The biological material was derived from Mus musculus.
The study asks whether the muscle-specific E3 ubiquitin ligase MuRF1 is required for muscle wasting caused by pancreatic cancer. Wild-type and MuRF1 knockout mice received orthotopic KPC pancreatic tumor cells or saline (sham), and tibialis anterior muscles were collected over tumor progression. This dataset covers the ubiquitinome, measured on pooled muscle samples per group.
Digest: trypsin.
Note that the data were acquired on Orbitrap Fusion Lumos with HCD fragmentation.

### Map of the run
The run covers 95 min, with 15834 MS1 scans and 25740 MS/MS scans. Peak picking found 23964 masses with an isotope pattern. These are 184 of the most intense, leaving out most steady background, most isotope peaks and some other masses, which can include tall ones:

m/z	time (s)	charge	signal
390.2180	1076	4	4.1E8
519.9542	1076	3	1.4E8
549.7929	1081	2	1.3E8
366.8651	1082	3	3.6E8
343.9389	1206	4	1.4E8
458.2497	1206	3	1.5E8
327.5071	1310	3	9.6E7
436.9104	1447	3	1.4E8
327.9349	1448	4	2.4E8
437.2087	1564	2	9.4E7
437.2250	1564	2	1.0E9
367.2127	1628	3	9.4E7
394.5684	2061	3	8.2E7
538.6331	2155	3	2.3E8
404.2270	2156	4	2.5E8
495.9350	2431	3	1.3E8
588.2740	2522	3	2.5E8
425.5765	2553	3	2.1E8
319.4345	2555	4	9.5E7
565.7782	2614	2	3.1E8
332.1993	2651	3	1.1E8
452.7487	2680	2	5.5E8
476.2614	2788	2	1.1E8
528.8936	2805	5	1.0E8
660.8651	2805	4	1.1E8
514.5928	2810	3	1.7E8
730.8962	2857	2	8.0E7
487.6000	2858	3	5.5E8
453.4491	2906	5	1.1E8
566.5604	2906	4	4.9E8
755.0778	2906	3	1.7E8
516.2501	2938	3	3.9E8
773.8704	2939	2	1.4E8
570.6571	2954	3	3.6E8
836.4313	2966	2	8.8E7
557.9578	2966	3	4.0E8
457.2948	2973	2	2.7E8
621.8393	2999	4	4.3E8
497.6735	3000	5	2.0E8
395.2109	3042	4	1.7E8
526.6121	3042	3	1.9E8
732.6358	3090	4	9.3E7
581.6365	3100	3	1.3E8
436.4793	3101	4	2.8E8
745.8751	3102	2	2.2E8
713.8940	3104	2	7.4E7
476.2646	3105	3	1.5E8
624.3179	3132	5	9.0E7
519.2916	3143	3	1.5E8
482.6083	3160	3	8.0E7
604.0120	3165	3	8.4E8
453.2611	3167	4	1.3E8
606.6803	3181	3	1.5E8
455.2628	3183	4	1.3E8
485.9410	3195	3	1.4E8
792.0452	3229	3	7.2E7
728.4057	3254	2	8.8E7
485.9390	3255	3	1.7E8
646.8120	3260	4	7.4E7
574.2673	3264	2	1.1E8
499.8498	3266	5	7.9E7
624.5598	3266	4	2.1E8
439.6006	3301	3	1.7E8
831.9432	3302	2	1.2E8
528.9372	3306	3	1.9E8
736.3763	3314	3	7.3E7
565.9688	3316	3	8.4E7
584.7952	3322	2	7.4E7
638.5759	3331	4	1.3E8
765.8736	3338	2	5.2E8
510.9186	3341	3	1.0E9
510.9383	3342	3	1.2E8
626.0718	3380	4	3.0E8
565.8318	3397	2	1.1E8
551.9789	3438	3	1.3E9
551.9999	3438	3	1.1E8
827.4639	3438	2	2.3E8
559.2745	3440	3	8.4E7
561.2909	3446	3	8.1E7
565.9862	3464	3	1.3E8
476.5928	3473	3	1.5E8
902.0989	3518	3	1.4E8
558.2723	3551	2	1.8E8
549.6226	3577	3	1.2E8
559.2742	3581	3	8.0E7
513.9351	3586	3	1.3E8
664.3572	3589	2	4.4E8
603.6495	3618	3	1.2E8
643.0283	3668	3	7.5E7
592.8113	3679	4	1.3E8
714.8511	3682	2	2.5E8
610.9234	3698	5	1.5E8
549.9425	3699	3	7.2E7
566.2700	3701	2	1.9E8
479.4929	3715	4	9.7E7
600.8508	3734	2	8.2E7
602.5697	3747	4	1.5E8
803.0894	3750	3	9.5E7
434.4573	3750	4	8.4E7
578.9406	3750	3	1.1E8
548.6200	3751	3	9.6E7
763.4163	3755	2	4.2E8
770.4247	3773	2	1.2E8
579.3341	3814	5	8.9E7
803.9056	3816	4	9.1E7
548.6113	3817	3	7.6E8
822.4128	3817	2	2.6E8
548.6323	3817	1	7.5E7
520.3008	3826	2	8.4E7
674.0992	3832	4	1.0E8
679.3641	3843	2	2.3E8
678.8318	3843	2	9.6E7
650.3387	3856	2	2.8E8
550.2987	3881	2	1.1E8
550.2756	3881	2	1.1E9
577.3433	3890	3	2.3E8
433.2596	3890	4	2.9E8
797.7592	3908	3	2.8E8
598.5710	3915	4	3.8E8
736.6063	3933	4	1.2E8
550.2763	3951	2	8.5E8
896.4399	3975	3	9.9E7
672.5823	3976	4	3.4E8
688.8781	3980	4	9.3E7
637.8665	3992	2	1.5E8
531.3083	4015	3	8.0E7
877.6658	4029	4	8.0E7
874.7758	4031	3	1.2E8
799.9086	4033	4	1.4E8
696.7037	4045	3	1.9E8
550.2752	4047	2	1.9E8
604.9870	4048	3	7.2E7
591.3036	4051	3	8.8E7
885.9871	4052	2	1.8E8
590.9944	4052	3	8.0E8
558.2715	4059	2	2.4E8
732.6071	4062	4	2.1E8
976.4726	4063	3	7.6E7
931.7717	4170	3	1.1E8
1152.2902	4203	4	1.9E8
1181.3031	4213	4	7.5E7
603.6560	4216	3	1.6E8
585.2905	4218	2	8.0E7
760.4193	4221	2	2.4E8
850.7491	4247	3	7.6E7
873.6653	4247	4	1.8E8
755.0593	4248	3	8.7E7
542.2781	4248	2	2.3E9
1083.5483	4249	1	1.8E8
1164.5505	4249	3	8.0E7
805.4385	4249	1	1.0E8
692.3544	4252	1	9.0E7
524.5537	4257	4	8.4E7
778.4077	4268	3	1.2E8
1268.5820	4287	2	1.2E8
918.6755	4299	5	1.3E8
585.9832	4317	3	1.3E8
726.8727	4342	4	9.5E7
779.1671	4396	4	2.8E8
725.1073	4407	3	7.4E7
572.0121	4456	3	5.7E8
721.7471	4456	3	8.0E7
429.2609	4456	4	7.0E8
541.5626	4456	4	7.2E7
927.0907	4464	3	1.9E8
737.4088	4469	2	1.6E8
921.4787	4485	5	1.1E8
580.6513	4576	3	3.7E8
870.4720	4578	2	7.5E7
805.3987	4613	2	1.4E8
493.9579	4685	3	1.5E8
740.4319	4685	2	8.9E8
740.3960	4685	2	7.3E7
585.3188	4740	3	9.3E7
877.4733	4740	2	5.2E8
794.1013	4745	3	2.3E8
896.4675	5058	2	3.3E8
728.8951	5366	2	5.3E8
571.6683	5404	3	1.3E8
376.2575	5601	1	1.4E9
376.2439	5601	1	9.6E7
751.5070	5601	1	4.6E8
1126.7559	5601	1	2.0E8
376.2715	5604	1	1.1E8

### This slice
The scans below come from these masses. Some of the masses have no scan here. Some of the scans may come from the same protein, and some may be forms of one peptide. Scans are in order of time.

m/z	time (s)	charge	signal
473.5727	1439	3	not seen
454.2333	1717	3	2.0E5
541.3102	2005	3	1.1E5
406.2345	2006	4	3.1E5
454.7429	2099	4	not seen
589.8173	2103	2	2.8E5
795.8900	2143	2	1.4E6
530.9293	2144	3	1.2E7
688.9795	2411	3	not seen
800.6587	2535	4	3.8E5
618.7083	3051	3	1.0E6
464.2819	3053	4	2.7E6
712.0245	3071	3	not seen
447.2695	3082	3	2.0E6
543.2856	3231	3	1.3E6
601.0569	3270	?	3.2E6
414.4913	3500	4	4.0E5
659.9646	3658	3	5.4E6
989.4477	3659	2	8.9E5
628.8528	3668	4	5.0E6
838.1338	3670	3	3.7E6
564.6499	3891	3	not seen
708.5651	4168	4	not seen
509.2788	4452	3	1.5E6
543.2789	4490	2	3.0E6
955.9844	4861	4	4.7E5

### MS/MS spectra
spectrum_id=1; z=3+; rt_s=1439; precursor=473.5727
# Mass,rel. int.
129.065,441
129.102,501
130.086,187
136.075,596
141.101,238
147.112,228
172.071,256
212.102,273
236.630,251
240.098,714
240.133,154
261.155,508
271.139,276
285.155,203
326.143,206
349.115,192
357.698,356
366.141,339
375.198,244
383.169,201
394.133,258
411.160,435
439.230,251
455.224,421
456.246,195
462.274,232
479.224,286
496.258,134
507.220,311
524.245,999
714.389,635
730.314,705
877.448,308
Identified fragments:
y1	147.11
y2	261.16
y3	375.20
y4++	236.63
y5	714.39
y5++	357.70
y6	877.45
y6++	439.23
y1-H2O	129.10
y1-NH3	130.09
y4-NH3	455.22
b2-H2O	240.10
b4-H2O	411.16
b5-H2O	524.25
GN internal	172.07
PN internal	212.10
GNI internal	285.16
PNN internal	326.14
imm Y	136.08
Best candidate: EQGNIYK[GG]PNNK
Estimated probability: 99%
From: Caveolin-1 (Cav1, P49817)

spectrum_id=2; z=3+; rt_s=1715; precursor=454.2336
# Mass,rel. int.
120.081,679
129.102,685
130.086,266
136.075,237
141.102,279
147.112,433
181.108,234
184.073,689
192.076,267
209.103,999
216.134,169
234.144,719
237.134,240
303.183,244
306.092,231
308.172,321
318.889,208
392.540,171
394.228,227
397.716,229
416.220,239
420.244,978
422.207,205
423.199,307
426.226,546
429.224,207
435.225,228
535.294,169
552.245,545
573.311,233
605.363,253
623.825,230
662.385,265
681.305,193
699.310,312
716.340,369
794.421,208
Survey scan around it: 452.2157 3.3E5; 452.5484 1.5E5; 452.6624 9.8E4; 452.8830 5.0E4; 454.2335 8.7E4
Identified fragments:
y1	147.11
y2	234.14
y4	420.24
y5	662.39
b2	209.10
b3	308.17
b4	423.20
b5	552.25
b6	699.31
y1-H2O	129.10
y1-NH3	130.09
y2-H2O	216.13
b6-H2O	681.31
a2	181.11
HV internal	237.13
imm F	120.08
Best candidate: AHVDEFK[GG]SVSK
Estimated probability: 99%
From: UTP--glucose-1-phosphate uridylyltransferase (Ugp2, Q91ZJ5)

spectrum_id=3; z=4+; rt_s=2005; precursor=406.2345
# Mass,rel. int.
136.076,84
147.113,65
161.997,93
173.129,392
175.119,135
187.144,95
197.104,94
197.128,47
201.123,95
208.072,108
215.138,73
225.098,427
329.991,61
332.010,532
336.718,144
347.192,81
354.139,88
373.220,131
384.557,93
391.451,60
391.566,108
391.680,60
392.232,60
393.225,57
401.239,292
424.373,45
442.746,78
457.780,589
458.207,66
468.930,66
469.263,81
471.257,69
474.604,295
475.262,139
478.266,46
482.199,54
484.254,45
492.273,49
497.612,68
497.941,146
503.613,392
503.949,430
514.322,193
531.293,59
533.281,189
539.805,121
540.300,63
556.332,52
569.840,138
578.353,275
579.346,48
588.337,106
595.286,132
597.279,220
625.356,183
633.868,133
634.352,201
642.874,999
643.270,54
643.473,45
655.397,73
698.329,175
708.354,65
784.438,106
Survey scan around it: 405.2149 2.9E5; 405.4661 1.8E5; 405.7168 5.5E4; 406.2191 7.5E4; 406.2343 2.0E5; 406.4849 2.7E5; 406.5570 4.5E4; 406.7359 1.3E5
Identified fragments:
y1	175.12
y4++	336.72
y5++	401.24
y6++	457.78
y7++	514.32
y8++	578.35
y9++	642.87
y10+++	474.60
y11+++	503.61
b2	201.12
b5	595.29
y3-NH3	556.33
y4-NH3	655.40
y5-NH3	784.44
y5-H2O++	392.23
y8-NH3++	569.84
y9-H2O++	633.87
y9-NH3++	634.35
a2	173.13
SH-CO internal	197.10
SH internal	225.10
SHE internal	354.14
EVK[GG] internal	471.26
SHEQ internal	482.20
y11+++ isotope	503.95
Best candidate: LSHEQLLEVK[GG]RR
Estimated probability: 99%
From: Hexokinase-2 (Hk2, O08528)

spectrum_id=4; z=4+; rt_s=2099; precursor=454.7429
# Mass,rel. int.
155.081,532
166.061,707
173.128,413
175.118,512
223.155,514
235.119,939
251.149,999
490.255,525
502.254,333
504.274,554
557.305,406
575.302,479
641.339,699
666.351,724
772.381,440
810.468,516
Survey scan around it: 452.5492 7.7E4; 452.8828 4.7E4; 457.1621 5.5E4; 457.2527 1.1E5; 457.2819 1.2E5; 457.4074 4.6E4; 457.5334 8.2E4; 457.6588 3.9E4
Identified fragments:
y1	175.12
y4	504.27
y5	641.34
y6	772.38
y8++	557.31
y10++	666.35
y11+++	490.26
b2	251.15
a2	223.16
HP internal	235.12
Best candidate: LHPHFAK[GG]VMHETVR
Estimated probability: 99%
From: Hexokinase-2 (Hk2, O08528)

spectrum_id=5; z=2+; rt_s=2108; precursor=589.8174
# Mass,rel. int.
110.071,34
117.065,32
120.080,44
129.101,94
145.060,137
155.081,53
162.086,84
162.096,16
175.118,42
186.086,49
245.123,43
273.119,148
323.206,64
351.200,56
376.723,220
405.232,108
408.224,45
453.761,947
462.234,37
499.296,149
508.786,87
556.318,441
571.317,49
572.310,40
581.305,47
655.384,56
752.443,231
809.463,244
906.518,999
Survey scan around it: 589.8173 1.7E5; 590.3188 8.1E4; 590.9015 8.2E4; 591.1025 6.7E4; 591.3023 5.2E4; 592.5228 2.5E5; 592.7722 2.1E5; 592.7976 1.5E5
Identified fragments:
y1	175.12
y5	499.30
y6	556.32
y7	655.38
y8	752.44
y8++	376.72
y9	809.46
y9++	405.23
y10	906.52
y10++	453.76
b2	145.06
b3	273.12
a2	117.07
a3	245.12
precursor-NH3++	581.31
PG internal	155.08
GQ internal	186.09
PGPV internal	351.20
PGPVG internal	408.22
Best candidate: SGQPGPVGPAGVR
Estimated probability: 99%
From: Collagen alpha-2(I) chain (Col1a2, Q01149)

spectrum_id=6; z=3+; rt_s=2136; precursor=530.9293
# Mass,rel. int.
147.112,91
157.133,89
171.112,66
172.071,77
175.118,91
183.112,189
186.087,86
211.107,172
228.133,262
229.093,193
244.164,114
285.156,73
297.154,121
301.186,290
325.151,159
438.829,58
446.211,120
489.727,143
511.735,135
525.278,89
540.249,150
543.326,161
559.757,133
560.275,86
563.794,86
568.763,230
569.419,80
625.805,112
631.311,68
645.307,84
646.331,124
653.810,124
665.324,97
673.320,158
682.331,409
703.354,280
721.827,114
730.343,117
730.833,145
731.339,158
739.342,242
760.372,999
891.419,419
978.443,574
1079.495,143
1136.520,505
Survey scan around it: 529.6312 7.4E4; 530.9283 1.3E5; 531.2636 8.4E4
Identified fragments:
y1	147.11
y2	244.16
y3	301.19
y4	543.33
y5	703.35
y6	760.37
y7	891.42
y7++	446.21
y8	978.44
y8++	489.73
y9	1079.50
y9++	540.25
y10	1136.52
y10++	568.76
y12++	653.81
y13++	682.33
y14++	739.34
b2	228.13
b3	285.16
y10-H2O++	559.76
y12-NH3++	645.31
y13-H2O++	673.32
y14-H2O++	730.34
y14-NH3++	730.83
b2-NH3	211.11
b4-NH3	325.15
GL internal	171.11
NG internal	172.07
NGG internal	229.09
y14-NH3++ isotope	731.34
Best candidate: LNGGLGTSMGC[Carbamidomethyl]K[GG]GPK
Estimated probability: 99%
From: UTP--glucose-1-phosphate uridylyltransferase (Ugp2, Q91ZJ5)

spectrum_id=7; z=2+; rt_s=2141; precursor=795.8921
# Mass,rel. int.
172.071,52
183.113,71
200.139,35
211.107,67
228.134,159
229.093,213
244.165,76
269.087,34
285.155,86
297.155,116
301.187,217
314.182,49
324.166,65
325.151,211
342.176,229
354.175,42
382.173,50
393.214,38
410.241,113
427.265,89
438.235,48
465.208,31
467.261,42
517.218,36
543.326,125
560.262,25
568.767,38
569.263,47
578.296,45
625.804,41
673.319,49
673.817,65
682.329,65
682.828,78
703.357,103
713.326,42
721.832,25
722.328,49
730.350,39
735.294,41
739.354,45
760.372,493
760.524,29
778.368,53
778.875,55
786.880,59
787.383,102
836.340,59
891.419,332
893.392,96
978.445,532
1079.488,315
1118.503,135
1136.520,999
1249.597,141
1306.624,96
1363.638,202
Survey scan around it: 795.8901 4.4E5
The same neutral mass as scan 6, at another charge and at about the same time. The peaks in common include scan 6's y6, y7, y8, y9, y10, y10++, y13++ and y14++.
Identified fragments:
y2	244.17
y3	301.19
y4	543.33
y5	703.36
y6	760.37
y7	891.42
y8	978.45
y9	1079.49
y10	1136.52
y10++	568.77
y11	1249.60
y12	1306.62
y13	1363.64
y13++	682.33
y14++	739.35
b2	228.13
b3	285.16
b4	342.18
y10-H2O	1118.50
y13-H2O++	673.32
y13-NH3++	673.82
y14-H2O++	730.35
b2-NH3	211.11
b4-H2O	324.17
b4-NH3	325.15
b5-NH3	438.24
a2	200.14
a4	314.18
precursor-H2O++	786.88
precursor-NH3++	787.38
NG internal	172.07
NGG internal	229.09
GC[Carbamidomethyl]K[GG]G internal	517.22
y10++ isotope	569.26
y13++ isotope	682.83
Best candidate: LNGGLGTSMGC[Carbamidomethyl]K[GG]GPK
Estimated probability: 99%
From: UTP--glucose-1-phosphate uridylyltransferase (Ugp2, Q91ZJ5)

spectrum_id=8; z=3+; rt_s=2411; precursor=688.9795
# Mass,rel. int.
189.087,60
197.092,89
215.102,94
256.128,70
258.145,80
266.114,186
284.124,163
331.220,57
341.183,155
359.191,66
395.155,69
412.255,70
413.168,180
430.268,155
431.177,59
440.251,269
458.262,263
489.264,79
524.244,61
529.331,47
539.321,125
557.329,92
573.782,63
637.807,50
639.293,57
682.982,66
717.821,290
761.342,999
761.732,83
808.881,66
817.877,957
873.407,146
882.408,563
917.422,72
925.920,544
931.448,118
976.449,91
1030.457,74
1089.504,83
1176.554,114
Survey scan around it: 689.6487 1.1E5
Identified fragments:
y2	331.22
y8++	524.24
y9++	573.78
y10++	637.81
y11++	717.82
y12++	761.34
y13++	817.88
y14++	882.41
y15++	925.92
y16++	976.45
b2	215.10
b4	431.18
y8-NH3	1030.46
y13-H2O++	808.88
y14-H2O++	873.41
b2-H2O	197.09
b3-H2O	284.12
b4-H2O	413.17
precursor-H2O+++	682.98
TS internal	189.09
Best candidate: [Acetyl]-ATSELSC[Carbamidomethyl]QVSEENQERR
Estimated probability: 99%
From: Telethonin (Tcap, O70548)

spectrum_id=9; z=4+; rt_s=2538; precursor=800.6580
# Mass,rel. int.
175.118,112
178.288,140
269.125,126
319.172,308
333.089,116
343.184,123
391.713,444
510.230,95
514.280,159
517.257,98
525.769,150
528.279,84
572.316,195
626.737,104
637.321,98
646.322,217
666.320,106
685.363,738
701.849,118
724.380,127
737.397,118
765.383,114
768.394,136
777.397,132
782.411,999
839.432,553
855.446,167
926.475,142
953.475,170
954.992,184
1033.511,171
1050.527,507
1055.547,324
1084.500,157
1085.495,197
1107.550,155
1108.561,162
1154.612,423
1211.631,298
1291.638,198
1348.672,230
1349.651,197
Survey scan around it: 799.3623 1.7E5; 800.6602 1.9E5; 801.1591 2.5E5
Identified fragments:
y1	175.12
y3	319.17
y6	572.32
y7	685.36
y7++	343.18
y8	782.41
y8++	391.71
y9	839.43
y10	953.48
y11	1050.53
y11++	525.77
y12	1107.55
y14	1291.64
y14++	646.32
y15	1348.67
b11	1055.55
b11++	528.28
b12	1154.61
b13	1211.63
b17++	777.40
b19++	855.45
b21++	926.48
b22++	954.99
y8-NH3	765.38
y11-NH3	1033.51
y11-NH3++	517.26
y14-H2O++	637.32
y15-NH3++	666.32
y16-NH3++	701.85
b17-H2O++	768.39
GPN internal	269.13
PSGPNG internal	510.23
y12 isotope	1108.56
Best candidate: GTKGP[Oxidation]KGENGIVGPTGSVGAAGPSGPNGPP[Oxidation]GPVGSR
Estimated probability: 30%
Competing matches: something unlisted (70%)
From: Collagen alpha-2(I) chain (Col1a2, Q01149), if the peptide is right

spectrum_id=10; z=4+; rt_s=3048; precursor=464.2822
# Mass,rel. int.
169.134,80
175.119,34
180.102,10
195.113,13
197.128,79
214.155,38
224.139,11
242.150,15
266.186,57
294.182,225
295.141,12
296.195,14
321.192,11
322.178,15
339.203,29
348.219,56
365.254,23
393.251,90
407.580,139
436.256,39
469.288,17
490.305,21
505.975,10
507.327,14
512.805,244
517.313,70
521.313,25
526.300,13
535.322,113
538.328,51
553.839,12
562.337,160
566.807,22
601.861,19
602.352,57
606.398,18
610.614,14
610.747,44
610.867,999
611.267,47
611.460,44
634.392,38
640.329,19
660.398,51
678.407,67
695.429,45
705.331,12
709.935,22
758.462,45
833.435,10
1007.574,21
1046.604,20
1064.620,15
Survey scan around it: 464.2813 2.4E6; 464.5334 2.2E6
Identified fragments:
y1	175.12
y6	695.43
y6++	348.22
y7++	469.29
y8++	512.81
y9++	562.34
y10++	610.87
y10+++	407.58
y11++	660.40
y12++	709.94
y13++	758.46
y13+++	505.98
y14+++	538.33
b2	242.15
b3	339.20
b4	436.26
b5	535.32
b6	634.39
y6-NH3	678.41
y8-NH3	1007.57
y10-H2O++	601.86
y10-NH3++	602.35
b2-H2O	224.14
b3-H2O	321.19
b3-NH3	322.18
b5-H2O	517.31
a2	214.16
a5	507.33
a6	606.40
PV-CO internal	169.13
PP internal	195.11
PV internal	197.13
PPV internal	294.18
PVV internal	296.20
PPVV internal	393.25
PPVVP internal	490.31
PVSK[GG] internal	526.30
Best candidate: QLPPVVPVSK[GG]PGPLRR
Estimated probability: 99%
From: Telethonin (Tcap, O70548)

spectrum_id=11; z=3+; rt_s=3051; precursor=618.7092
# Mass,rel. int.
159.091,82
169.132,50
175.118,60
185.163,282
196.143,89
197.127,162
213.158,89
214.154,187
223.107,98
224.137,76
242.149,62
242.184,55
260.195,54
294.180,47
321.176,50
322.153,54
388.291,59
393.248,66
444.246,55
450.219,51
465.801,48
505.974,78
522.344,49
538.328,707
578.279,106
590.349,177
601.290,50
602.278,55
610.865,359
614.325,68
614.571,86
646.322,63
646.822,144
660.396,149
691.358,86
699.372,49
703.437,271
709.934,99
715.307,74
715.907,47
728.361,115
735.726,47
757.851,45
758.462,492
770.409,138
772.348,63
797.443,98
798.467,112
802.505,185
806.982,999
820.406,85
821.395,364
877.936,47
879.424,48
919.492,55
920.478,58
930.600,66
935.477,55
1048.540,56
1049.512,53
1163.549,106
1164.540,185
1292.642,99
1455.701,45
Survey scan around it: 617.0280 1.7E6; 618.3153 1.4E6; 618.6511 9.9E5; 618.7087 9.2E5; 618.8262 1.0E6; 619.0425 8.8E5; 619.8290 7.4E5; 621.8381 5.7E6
Same neutral mass as scan 10, at another charge and at about the same time. Shared peaks include scan 10's b2, y1, y10++, y11++, y12++, y13++, y13+++ and y14+++.
Identified fragments:
y1	175.12
y10++	610.87
y11++	660.40
y12++	709.93
y13++	758.46
y13+++	505.97
y14++	806.98
y14+++	538.33
b2	242.15
y14-NH3++	798.47
b2-H2O	224.14
a2	214.15
PPV internal	294.18
PPVV internal	393.25
Best candidate: QLPPVVPVSK[GG]PGPLRR
Estimated probability: 90%
From: Telethonin (Tcap, O70548)
Probably co-isolated: VLWYKDEVEIQESSK [z=3] - b2 213.16, y3 321.18, y4 450.22, y5 578.28, y6 691.36, y7 820.41

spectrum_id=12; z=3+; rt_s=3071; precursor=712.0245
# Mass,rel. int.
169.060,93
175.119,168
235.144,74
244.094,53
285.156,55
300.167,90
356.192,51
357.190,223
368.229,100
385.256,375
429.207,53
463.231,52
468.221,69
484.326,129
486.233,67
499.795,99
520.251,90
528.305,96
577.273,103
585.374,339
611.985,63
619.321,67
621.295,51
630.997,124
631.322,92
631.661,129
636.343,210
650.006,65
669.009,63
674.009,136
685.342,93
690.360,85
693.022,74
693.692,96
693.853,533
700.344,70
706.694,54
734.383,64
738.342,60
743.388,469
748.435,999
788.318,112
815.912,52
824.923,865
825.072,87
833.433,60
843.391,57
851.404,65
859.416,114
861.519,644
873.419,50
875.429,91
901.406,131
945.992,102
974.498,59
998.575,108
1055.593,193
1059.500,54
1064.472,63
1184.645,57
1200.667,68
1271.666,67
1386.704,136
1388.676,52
Identified fragments:
y1	175.12
y3	385.26
y4	484.33
y5	585.37
y6	748.44
y7	861.52
y8	998.58
y8++	499.80
y9	1055.59
y9++	528.31
y10	1184.65
y11	1271.67
y11++	636.34
y12	1386.70
y12++	693.85
y13++	743.39
y14++	824.92
y15++	945.99
y15+++	631.00
y16++	974.50
y16+++	650.01
y17+++	669.01
b3	244.09
b4	486.23
y3-NH3	368.23
y12-NH3++	685.34
y13-H2O++	734.38
y14-H2O++	815.91
b2-H2O	169.06
b4-H2O	468.22
GK[GG] internal	300.17
GGK[GG] internal	357.19
GK[GG]Y internal	463.23
GGK[GG]Y internal	520.25
Best candidate: [Acetyl]-SGGK[GG]YVDSEGHLYTVPIR
Estimated probability: 99%
From: Caveolin-1 (Cav1, P49817)

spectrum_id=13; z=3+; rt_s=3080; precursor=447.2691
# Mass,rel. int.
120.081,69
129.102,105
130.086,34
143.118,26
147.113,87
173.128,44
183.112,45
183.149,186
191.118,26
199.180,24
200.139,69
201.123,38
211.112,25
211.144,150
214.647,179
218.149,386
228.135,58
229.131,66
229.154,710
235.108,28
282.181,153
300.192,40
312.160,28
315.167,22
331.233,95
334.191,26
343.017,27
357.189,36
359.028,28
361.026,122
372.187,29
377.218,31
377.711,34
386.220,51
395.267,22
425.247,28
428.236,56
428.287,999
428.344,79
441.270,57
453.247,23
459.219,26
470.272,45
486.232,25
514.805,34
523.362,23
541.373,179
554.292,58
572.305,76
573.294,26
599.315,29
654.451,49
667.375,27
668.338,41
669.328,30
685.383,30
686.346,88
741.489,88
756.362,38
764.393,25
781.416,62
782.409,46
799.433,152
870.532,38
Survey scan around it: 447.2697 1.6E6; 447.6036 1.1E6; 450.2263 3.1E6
Identified fragments:
y1	147.11
y2	218.15
y3	331.23
y4	428.29
y4++	214.65
y5	541.37
y6	654.45
y7	741.49
y8	870.53
b2	228.14
b3	470.27
b4	599.32
b5	686.35
b6	799.43
y1-H2O	129.10
y1-NH3	130.09
y2-NH3	201.12
b3-NH3	453.25
b5-H2O	668.34
b5-NH3	669.33
b6-H2O	781.42
b6-NH3	782.41
a2	200.14
precursor-H2O+++	441.27
LP-CO internal	183.15
LP internal	211.14
PIA internal	282.18
NK[GG] internal	357.19
K[GG]E internal	372.19
LPIA internal	395.27
K[GG]ES internal	459.22
NK[GG]E internal	486.23
K[GG]ESL internal	572.31
Best candidate: INK[GG]ESLLPIAK
Estimated probability: 99%
From: UTP--glucose-1-phosphate uridylyltransferase (Ugp2, Q91ZJ5)

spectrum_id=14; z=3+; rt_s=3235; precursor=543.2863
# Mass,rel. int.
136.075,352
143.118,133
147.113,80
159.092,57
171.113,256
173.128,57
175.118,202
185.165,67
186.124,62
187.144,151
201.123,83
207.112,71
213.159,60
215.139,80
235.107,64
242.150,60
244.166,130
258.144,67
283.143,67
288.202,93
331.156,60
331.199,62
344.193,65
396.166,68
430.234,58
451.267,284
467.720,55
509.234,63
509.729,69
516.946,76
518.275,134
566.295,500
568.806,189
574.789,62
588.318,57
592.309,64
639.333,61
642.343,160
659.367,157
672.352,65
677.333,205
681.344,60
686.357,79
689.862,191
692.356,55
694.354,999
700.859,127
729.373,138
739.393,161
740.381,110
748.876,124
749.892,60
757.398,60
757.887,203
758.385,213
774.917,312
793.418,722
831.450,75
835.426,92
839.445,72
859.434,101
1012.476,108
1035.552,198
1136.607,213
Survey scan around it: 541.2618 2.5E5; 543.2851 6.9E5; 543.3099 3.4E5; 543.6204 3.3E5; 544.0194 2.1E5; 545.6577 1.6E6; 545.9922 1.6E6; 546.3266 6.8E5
Identified fragments:
y1	175.12
y2	288.20
y3	451.27
y4	566.30
y5	694.35
y6	793.42
y7	1035.55
y7++	518.28
y8	1136.61
y8++	568.81
y9++	642.34
y11++	729.37
y12++	757.89
b2	171.11
b3	258.14
b7	835.43
y5-NH3	677.33
y12-H2O++	748.88
a2	143.12
SF-CO internal	207.11
SF internal	235.11
TK[GG] internal	344.19
imm Y	136.08
y12++ isotope	758.39
Best candidate: LGSSFTK[GG]VQDYLR
Estimated probability: 99%
From: UTP--glucose-1-phosphate uridylyltransferase (Ugp2, Q91ZJ5)

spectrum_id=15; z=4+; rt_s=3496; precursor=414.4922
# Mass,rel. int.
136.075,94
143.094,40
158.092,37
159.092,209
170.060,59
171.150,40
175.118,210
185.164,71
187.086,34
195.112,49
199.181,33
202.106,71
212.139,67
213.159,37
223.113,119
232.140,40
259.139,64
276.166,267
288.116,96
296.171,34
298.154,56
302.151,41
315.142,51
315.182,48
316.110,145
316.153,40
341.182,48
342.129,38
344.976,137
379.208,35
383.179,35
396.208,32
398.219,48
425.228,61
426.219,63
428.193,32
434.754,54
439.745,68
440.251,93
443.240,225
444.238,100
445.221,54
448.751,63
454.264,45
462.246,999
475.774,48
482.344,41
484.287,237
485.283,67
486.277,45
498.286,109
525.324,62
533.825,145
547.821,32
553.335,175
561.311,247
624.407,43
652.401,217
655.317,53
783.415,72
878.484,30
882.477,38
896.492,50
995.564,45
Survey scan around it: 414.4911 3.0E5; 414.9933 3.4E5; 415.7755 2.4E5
Identified fragments:
y1	175.12
y2	276.17
y3	462.25
y4	561.31
b2	315.18
b2++	158.09
b3	443.24
b5	655.32
b6	783.42
b7	896.49
b7++	448.75
b8	995.56
b8++	498.29
b9++	547.82
y2-NH3	259.14
y3-H2O	444.24
y3-NH3	445.22
y3-NH3++	223.11
b2-NH3	298.15
b3-H2O	425.23
b3-NH3	426.22
b7-H2O	878.48
b7-H2O++	439.75
LV-CO internal	185.16
LV internal	213.16
WQ internal	315.14
PDK internal	341.18
PDKL internal	454.26
VVVW internal	484.29
PDKLV internal	553.34
PDKLVV internal	652.40
imm W	159.09
Best candidate: KWQPDKLVVVWTR
Estimated probability: 99%
From: EH domain-binding protein 1-like protein 1 (Ehbp1l1, Q99MS7) (or a close relative)

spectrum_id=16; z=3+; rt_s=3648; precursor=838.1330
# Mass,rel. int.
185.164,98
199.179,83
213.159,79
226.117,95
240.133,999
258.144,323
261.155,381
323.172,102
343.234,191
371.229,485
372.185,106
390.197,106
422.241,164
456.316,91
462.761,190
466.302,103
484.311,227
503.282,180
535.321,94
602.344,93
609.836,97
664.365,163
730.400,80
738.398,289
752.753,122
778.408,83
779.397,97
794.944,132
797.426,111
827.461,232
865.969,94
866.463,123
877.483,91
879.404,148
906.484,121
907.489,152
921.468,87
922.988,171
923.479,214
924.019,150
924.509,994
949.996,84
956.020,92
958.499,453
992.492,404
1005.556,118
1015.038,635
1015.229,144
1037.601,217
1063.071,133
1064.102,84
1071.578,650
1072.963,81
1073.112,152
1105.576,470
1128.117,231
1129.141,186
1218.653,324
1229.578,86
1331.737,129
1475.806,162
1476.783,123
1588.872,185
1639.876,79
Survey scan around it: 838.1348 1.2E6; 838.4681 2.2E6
Identified fragments:
y2	261.16
y3	390.20
y4	503.28
y5	602.34
y7	730.40
y8	827.46
y9	924.51
y9++	462.76
y10	1037.60
y15++	797.43
y16++	865.97
y17++	922.99
y18++	958.50
y19++	1015.04
y20++	1071.58
y21++	1128.12
b3	258.14
b4	371.23
b5	484.31
b14	1475.81
b14++	738.40
b15	1588.87
b15++	794.94
b19++	956.02
b20++	1005.56
y3-H2O	372.19
y9-NH3	907.49
y18-NH3++	950.00
y20-NH3++	1063.07
b3-H2O	240.13
b5-H2O	466.30
a4	343.23
a5	456.32
VI-CO internal	185.16
VI internal	213.16
PGA internal	226.12
PPGA internal	323.17
PPGAV internal	422.24
PPGAVL internal	535.32
y16++ isotope	866.46
Best candidate: GTVIIIANHGDRIDIPPGAVLENK
Estimated probability: 99%
From: UTP--glucose-1-phosphate uridylyltransferase (Ugp2, Q91ZJ5)

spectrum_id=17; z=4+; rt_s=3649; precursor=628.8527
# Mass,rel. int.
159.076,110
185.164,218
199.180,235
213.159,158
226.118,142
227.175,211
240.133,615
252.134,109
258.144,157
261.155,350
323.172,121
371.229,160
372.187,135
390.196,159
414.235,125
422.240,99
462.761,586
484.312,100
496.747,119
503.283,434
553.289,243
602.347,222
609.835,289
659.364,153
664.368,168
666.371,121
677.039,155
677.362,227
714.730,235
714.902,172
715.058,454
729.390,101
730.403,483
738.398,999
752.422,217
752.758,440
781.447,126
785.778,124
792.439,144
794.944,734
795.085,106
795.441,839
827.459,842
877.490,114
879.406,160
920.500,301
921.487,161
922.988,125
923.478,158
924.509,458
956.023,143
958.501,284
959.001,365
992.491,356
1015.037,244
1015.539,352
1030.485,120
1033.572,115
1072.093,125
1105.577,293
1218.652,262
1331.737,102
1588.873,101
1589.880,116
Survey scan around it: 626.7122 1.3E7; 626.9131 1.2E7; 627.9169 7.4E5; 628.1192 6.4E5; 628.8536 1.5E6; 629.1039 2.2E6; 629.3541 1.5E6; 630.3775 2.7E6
The same neutral mass as scan 16, at another charge and at about the same time. Recurring here: scan 16's y5, y7, y8, y9, y9++, y17++, y18++ and y19++.
Identified fragments:
y2	261.16
y3	390.20
y4	503.28
y5	602.35
y7	730.40
y8	827.46
y8++	414.24
y9	924.51
y9++	462.76
y17++	922.99
y18++	958.50
y19++	1015.04
y19+++	677.04
y20+++	714.73
y21+++	752.42
b2	159.08
b3	258.14
b4	371.23
b5	484.31
b14++	738.40
b15	1588.87
b15++	794.94
b18++	920.50
b19++	956.02
y3-H2O	372.19
b3-H2O	240.13
b14-H2O++	729.39
VI-CO internal	185.16
II-CO internal	199.18
VI internal	213.16
PGA internal	226.12
II internal	227.18
PPG internal	252.13
PPGA internal	323.17
PPGAV internal	422.24
y20+++ isotope	715.06
y21+++ isotope	752.76
b15++ isotope	795.44
y18++ isotope	959.00
y19++ isotope	1015.54
b15 isotope	1589.88
Best candidate: GTVIIIANHGDRIDIPPGAVLENK
Estimated probability: 99%
From: UTP--glucose-1-phosphate uridylyltransferase (Ugp2, Q91ZJ5)

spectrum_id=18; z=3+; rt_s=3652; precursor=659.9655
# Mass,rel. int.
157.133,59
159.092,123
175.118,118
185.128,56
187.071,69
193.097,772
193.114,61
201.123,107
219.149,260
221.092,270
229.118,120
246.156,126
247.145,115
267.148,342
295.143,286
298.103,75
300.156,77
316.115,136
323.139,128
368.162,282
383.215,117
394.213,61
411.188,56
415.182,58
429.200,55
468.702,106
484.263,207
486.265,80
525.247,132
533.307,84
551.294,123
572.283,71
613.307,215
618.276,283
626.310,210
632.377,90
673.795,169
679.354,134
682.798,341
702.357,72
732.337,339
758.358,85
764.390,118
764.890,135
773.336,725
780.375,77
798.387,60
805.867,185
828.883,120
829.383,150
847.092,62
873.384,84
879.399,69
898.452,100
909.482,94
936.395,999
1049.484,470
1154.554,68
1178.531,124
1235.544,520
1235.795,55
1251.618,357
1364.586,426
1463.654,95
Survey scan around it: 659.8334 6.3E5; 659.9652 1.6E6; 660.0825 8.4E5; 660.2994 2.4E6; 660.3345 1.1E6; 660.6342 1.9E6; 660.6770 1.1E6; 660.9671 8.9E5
Identified fragments:
y1	175.12
y2	246.16
y3	383.22
y4	484.26
y5	613.31
y6	773.34
y7	936.40
y7++	468.70
y8	1049.48
y8++	525.25
y9	1178.53
y10	1235.54
y10++	618.28
y11	1364.59
y11++	682.80
y12	1463.65
y12++	732.34
y13++	805.87
y14++	879.40
b2	221.09
b3	368.16
y11-H2O++	673.80
a2	193.10
EG internal	187.07
VE-CO internal	201.12
FV-CO internal	219.15
VE internal	229.12
FV internal	247.15
FF-CO internal	267.15
FF internal	295.14
EGE-H2O internal	298.10
GEL internal	300.16
EGE internal	316.12
FFV internal	394.21
VEGE internal	415.18
EGEL internal	429.20
Best candidate: GYFFVEGELYC[Carbamidomethyl]ETHAR
Estimated probability: 99%
From: PDZ and LIM domain protein 3 (Pdlim3, A0A1B0GSX6)
Probably co-isolated: LASLSEKPPAIDWAYYR [z=3] - b2 185.13, y4 572.28, y5 758.36, y6 873.38, y10 1251.62

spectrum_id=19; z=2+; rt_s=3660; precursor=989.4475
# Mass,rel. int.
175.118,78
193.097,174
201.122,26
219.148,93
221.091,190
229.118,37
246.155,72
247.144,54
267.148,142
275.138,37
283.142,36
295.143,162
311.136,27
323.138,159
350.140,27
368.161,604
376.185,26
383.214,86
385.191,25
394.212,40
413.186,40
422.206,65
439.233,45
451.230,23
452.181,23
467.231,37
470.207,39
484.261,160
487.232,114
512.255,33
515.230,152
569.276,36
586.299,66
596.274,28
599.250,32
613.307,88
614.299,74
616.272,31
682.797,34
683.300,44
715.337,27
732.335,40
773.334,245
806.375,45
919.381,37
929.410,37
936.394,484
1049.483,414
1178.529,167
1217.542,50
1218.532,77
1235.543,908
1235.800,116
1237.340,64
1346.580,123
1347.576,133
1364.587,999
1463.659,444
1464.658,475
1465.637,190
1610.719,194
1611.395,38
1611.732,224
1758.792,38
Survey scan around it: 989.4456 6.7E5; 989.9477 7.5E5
Same neutral mass as scan 18, at another charge and at about the same time. Shared peaks include that scan's y7, y8, y9, y10, y11, y11++, y12 and y12++.
Identified fragments:
y1	175.12
y2	246.16
y3	383.21
y4	484.26
y5	613.31
y6	773.33
y7	936.39
y8	1049.48
y9	1178.53
y10	1235.54
y11	1364.59
y11++	682.80
y12	1463.66
y12++	732.34
y13	1610.72
b2	221.09
b3	368.16
b4	515.23
b5	614.30
b8	929.41
y4-NH3	467.23
y5-NH3	596.27
y7-NH3	919.38
y10-H2O	1217.54
y10-NH3	1218.53
y11-H2O	1346.58
b11-H2O	1347.58
a2	193.10
a4	487.23
a5	586.30
VE-CO internal	201.12
FV-CO internal	219.15
VE internal	229.12
FV internal	247.14
FF-CO internal	267.15
YF-CO internal	283.14
FF internal	295.14
YF internal	311.14
FVE internal	376.19
FFV internal	394.21
y11++ isotope	683.30
y12 isotope	1464.66
y13 isotope	1611.73
Best candidate: GYFFVEGELYC[Carbamidomethyl]ETHAR
Estimated probability: 99%
From: PDZ and LIM domain protein 3 (Pdlim3, A0A1B0GSX6)

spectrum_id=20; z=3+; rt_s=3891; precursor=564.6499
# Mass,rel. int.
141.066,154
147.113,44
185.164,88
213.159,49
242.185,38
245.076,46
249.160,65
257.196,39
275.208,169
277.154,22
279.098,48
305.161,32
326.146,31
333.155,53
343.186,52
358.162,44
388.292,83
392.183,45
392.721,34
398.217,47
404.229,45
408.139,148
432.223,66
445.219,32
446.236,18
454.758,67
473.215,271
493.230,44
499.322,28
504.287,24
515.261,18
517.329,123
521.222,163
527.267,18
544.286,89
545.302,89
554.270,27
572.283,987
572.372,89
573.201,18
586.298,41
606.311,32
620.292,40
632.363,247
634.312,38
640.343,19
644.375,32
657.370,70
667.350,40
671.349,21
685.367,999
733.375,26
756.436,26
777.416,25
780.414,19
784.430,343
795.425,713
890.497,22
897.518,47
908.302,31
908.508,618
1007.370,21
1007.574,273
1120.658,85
Identified fragments:
y1	147.11
y7	1007.57
y7++	504.29
y8	1120.66
b4	473.22
b5	572.28
b6	685.37
Best candidate: ELTEVIDLSRFK[GG]K
Estimated probability: 35%
Competing matches: something unlisted (65%)
From: Leucine rich repeat containing 72 (Lrrc72, A0A1Y7VMI0), if the peptide is right

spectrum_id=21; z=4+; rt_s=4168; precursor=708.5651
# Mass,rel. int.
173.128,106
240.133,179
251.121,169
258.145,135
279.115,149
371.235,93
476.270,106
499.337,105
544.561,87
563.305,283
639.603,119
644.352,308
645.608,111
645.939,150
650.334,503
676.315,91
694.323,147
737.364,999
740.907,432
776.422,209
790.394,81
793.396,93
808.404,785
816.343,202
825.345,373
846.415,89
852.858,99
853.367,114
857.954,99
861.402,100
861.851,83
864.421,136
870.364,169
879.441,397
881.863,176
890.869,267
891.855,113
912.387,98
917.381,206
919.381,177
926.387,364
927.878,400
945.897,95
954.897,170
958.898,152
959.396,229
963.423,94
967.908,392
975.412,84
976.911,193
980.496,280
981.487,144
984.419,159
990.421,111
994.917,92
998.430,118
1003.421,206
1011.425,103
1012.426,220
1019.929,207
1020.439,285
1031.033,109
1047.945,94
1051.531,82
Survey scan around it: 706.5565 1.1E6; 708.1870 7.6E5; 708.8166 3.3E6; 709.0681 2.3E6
Identified fragments: no ion series assigned
Best candidate: not identified

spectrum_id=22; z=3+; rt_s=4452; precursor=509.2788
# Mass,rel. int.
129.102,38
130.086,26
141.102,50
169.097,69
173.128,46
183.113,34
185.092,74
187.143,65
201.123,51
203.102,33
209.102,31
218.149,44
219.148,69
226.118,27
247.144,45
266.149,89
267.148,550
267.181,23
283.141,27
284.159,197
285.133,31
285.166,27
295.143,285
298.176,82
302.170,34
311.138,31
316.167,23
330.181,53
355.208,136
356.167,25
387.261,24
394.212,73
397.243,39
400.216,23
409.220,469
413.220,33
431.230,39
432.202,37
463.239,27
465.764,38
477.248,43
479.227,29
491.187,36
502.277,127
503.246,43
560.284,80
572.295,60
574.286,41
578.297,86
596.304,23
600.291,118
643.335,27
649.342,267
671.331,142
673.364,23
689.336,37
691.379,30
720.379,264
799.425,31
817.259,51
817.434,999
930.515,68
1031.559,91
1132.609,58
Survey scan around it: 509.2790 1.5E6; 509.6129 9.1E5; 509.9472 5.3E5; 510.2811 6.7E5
Identified fragments:
y2	218.15
y3	355.21
y4	502.28
y5	649.34
y6	720.38
y7	817.43
y7++	409.22
y8	930.52
y8++	465.76
y9	1031.56
y10	1132.61
b2	295.14
b3	394.21
b5	596.30
y1-H2O	129.10
y1-NH3	130.09
y2-NH3	201.12
b4-H2O	477.25
b5-H2O	578.30
b6-H2O	691.38
a2	267.15
PA-CO internal	141.10
PA internal	169.10
TT-H2O internal	185.09
TT internal	203.10
HA internal	209.10
FV-CO internal	219.15
FV internal	247.14
VTT-H2O internal	284.16
FH internal	285.13
VTT internal	302.17
PAF internal	316.17
FHA internal	356.17
FFH internal	432.20
PAFFH internal	600.29
PAFFHA internal	671.33
Best candidate: FFVTTLPAFFHAK
Estimated probability: 99%
From: Thioredoxin-related transmembrane protein 4 (Tmx4, Q8C0L0)

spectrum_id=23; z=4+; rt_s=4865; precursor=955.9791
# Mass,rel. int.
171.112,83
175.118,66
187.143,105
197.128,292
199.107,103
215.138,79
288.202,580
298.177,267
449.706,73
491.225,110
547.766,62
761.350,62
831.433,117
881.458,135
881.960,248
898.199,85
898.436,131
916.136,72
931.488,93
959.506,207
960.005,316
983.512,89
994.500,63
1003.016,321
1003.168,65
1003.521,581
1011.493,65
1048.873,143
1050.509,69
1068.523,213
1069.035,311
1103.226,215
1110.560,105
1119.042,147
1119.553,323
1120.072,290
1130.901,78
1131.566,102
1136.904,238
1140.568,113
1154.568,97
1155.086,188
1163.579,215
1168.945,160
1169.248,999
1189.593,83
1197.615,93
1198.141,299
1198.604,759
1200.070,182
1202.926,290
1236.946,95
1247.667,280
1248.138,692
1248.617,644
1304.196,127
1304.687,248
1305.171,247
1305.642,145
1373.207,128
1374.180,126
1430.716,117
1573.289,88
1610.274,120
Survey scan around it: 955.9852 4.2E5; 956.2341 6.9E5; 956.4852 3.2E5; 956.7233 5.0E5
Identified fragments:
y1	175.12
y2	288.20
y10	1131.57
y14++	831.43
y15++	881.96
y16++	931.49
y17++	960.01
y18++	1003.52
y19++	1069.04
y20++	1119.55
y21++	1155.09
y22++	1198.60
y23++	1248.14
y24++	1304.69
y25++	1373.21
y29+++	1048.87
y30+++	1103.23
y31+++	1136.90
y32+++	1169.25
y33+++	1202.93
b2	215.14
y18-H2O++	994.50
y20-H2O++	1110.56
y22-H2O++	1189.59
b2-H2O	197.13
b3-H2O	298.18
a2	187.14
Best candidate: LTTPTYGDLNHLVSATMSGVTTC[Carbamidomethyl]LRFPGQ[Deamidated]LNADLR
Estimated probability: 55%
Competing matches: LTTPTYGDLNHLVSATMSGVTTC[Carbamidomethyl]LRFPGQLN[Deamidated]ADLR (35%)
The peaks do not settle the modification site.
From: Tubulin beta-4B chain (Tubb4b, P68372) (or a close relative)

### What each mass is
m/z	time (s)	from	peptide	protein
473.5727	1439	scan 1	EQGNIYK[GG]PNNK	Cav1
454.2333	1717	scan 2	AHVDEFK[GG]SVSK	Ugp2
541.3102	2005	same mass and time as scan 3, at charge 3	LSHEQLLEVK[GG]RR	Hk2
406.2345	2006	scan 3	LSHEQLLEVK[GG]RR	Hk2
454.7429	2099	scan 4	LHPHFAK[GG]VMHETVR	Hk2
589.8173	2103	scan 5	SGQPGPVGPAGVR	Col1a2
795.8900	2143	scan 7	LNGGLGTSMGC[Carbamidomethyl]K[GG]GPK	Ugp2
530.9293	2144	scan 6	LNGGLGTSMGC[Carbamidomethyl]K[GG]GPK	Ugp2
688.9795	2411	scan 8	[Acetyl]-ATSELSC[Carbamidomethyl]QVSEENQERR	Tcap
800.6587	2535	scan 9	GTKGP[Oxidation]KGENGIVGPTGSVGAAGPSGPNGPP[Oxidation]GPVGSR (only a guess)	Col1a2, if the peptide is right
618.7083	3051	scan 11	QLPPVVPVSK[GG]PGPLRR	Tcap
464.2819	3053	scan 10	QLPPVVPVSK[GG]PGPLRR	Tcap
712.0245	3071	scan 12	[Acetyl]-SGGK[GG]YVDSEGHLYTVPIR	Cav1
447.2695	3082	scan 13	INK[GG]ESLLPIAK	Ugp2
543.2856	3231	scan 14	LGSSFTK[GG]VQDYLR	Ugp2
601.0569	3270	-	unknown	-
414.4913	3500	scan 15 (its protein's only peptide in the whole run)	KWQPDKLVVVWTR	Ehbp1l1 (or a close relative) (rests on one peptide)
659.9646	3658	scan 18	GYFFVEGELYC[Carbamidomethyl]ETHAR	Pdlim3
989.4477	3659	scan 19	GYFFVEGELYC[Carbamidomethyl]ETHAR	Pdlim3
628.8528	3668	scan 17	GTVIIIANHGDRIDIPPGAVLENK	Ugp2
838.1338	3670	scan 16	GTVIIIANHGDRIDIPPGAVLENK	Ugp2
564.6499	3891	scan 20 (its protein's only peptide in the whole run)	ELTEVIDLSRFK[GG]K (only a guess)	Lrrc72, if the peptide is right (rests on one peptide)
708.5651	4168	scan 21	unknown	-
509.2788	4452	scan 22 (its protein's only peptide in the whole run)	FFVTTLPAFFHAK	Tmx4 (rests on one peptide)
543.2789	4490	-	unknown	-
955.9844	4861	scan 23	LTTPTYGDLNHLVSATMSGVTTC[Carbamidomethyl]LRFPGQ[Deamidated]LNADLR (site uncertain)	Tubb4b (or a close relative)

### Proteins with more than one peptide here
- Scans 1 and 12: 2 peptides of Caveolin-1 (Cav1, P49817). These scans cover residues 2-30 of its 178 residues.
- Scans 2, 6, 7, 13, 14, 16 and 17: 5 peptides of UTP--glucose-1-phosphate uridylyltransferase (Ugp2, Q91ZJ5). These scans cover residues 113-127, 196-206, 313-323, 432-444 and 474-497 of its 508 residues.
- Scans 3 and 4: 2 peptides of Hexokinase-2 (Hk2, O08528). These scans cover residues 479-490 and 867-880 of its 917 residues.
- Scans 8, 10 and 11: 2 peptides of Telethonin (Tcap, O70548). These scans cover residues 2-18 and 139-154 of its 167 residues.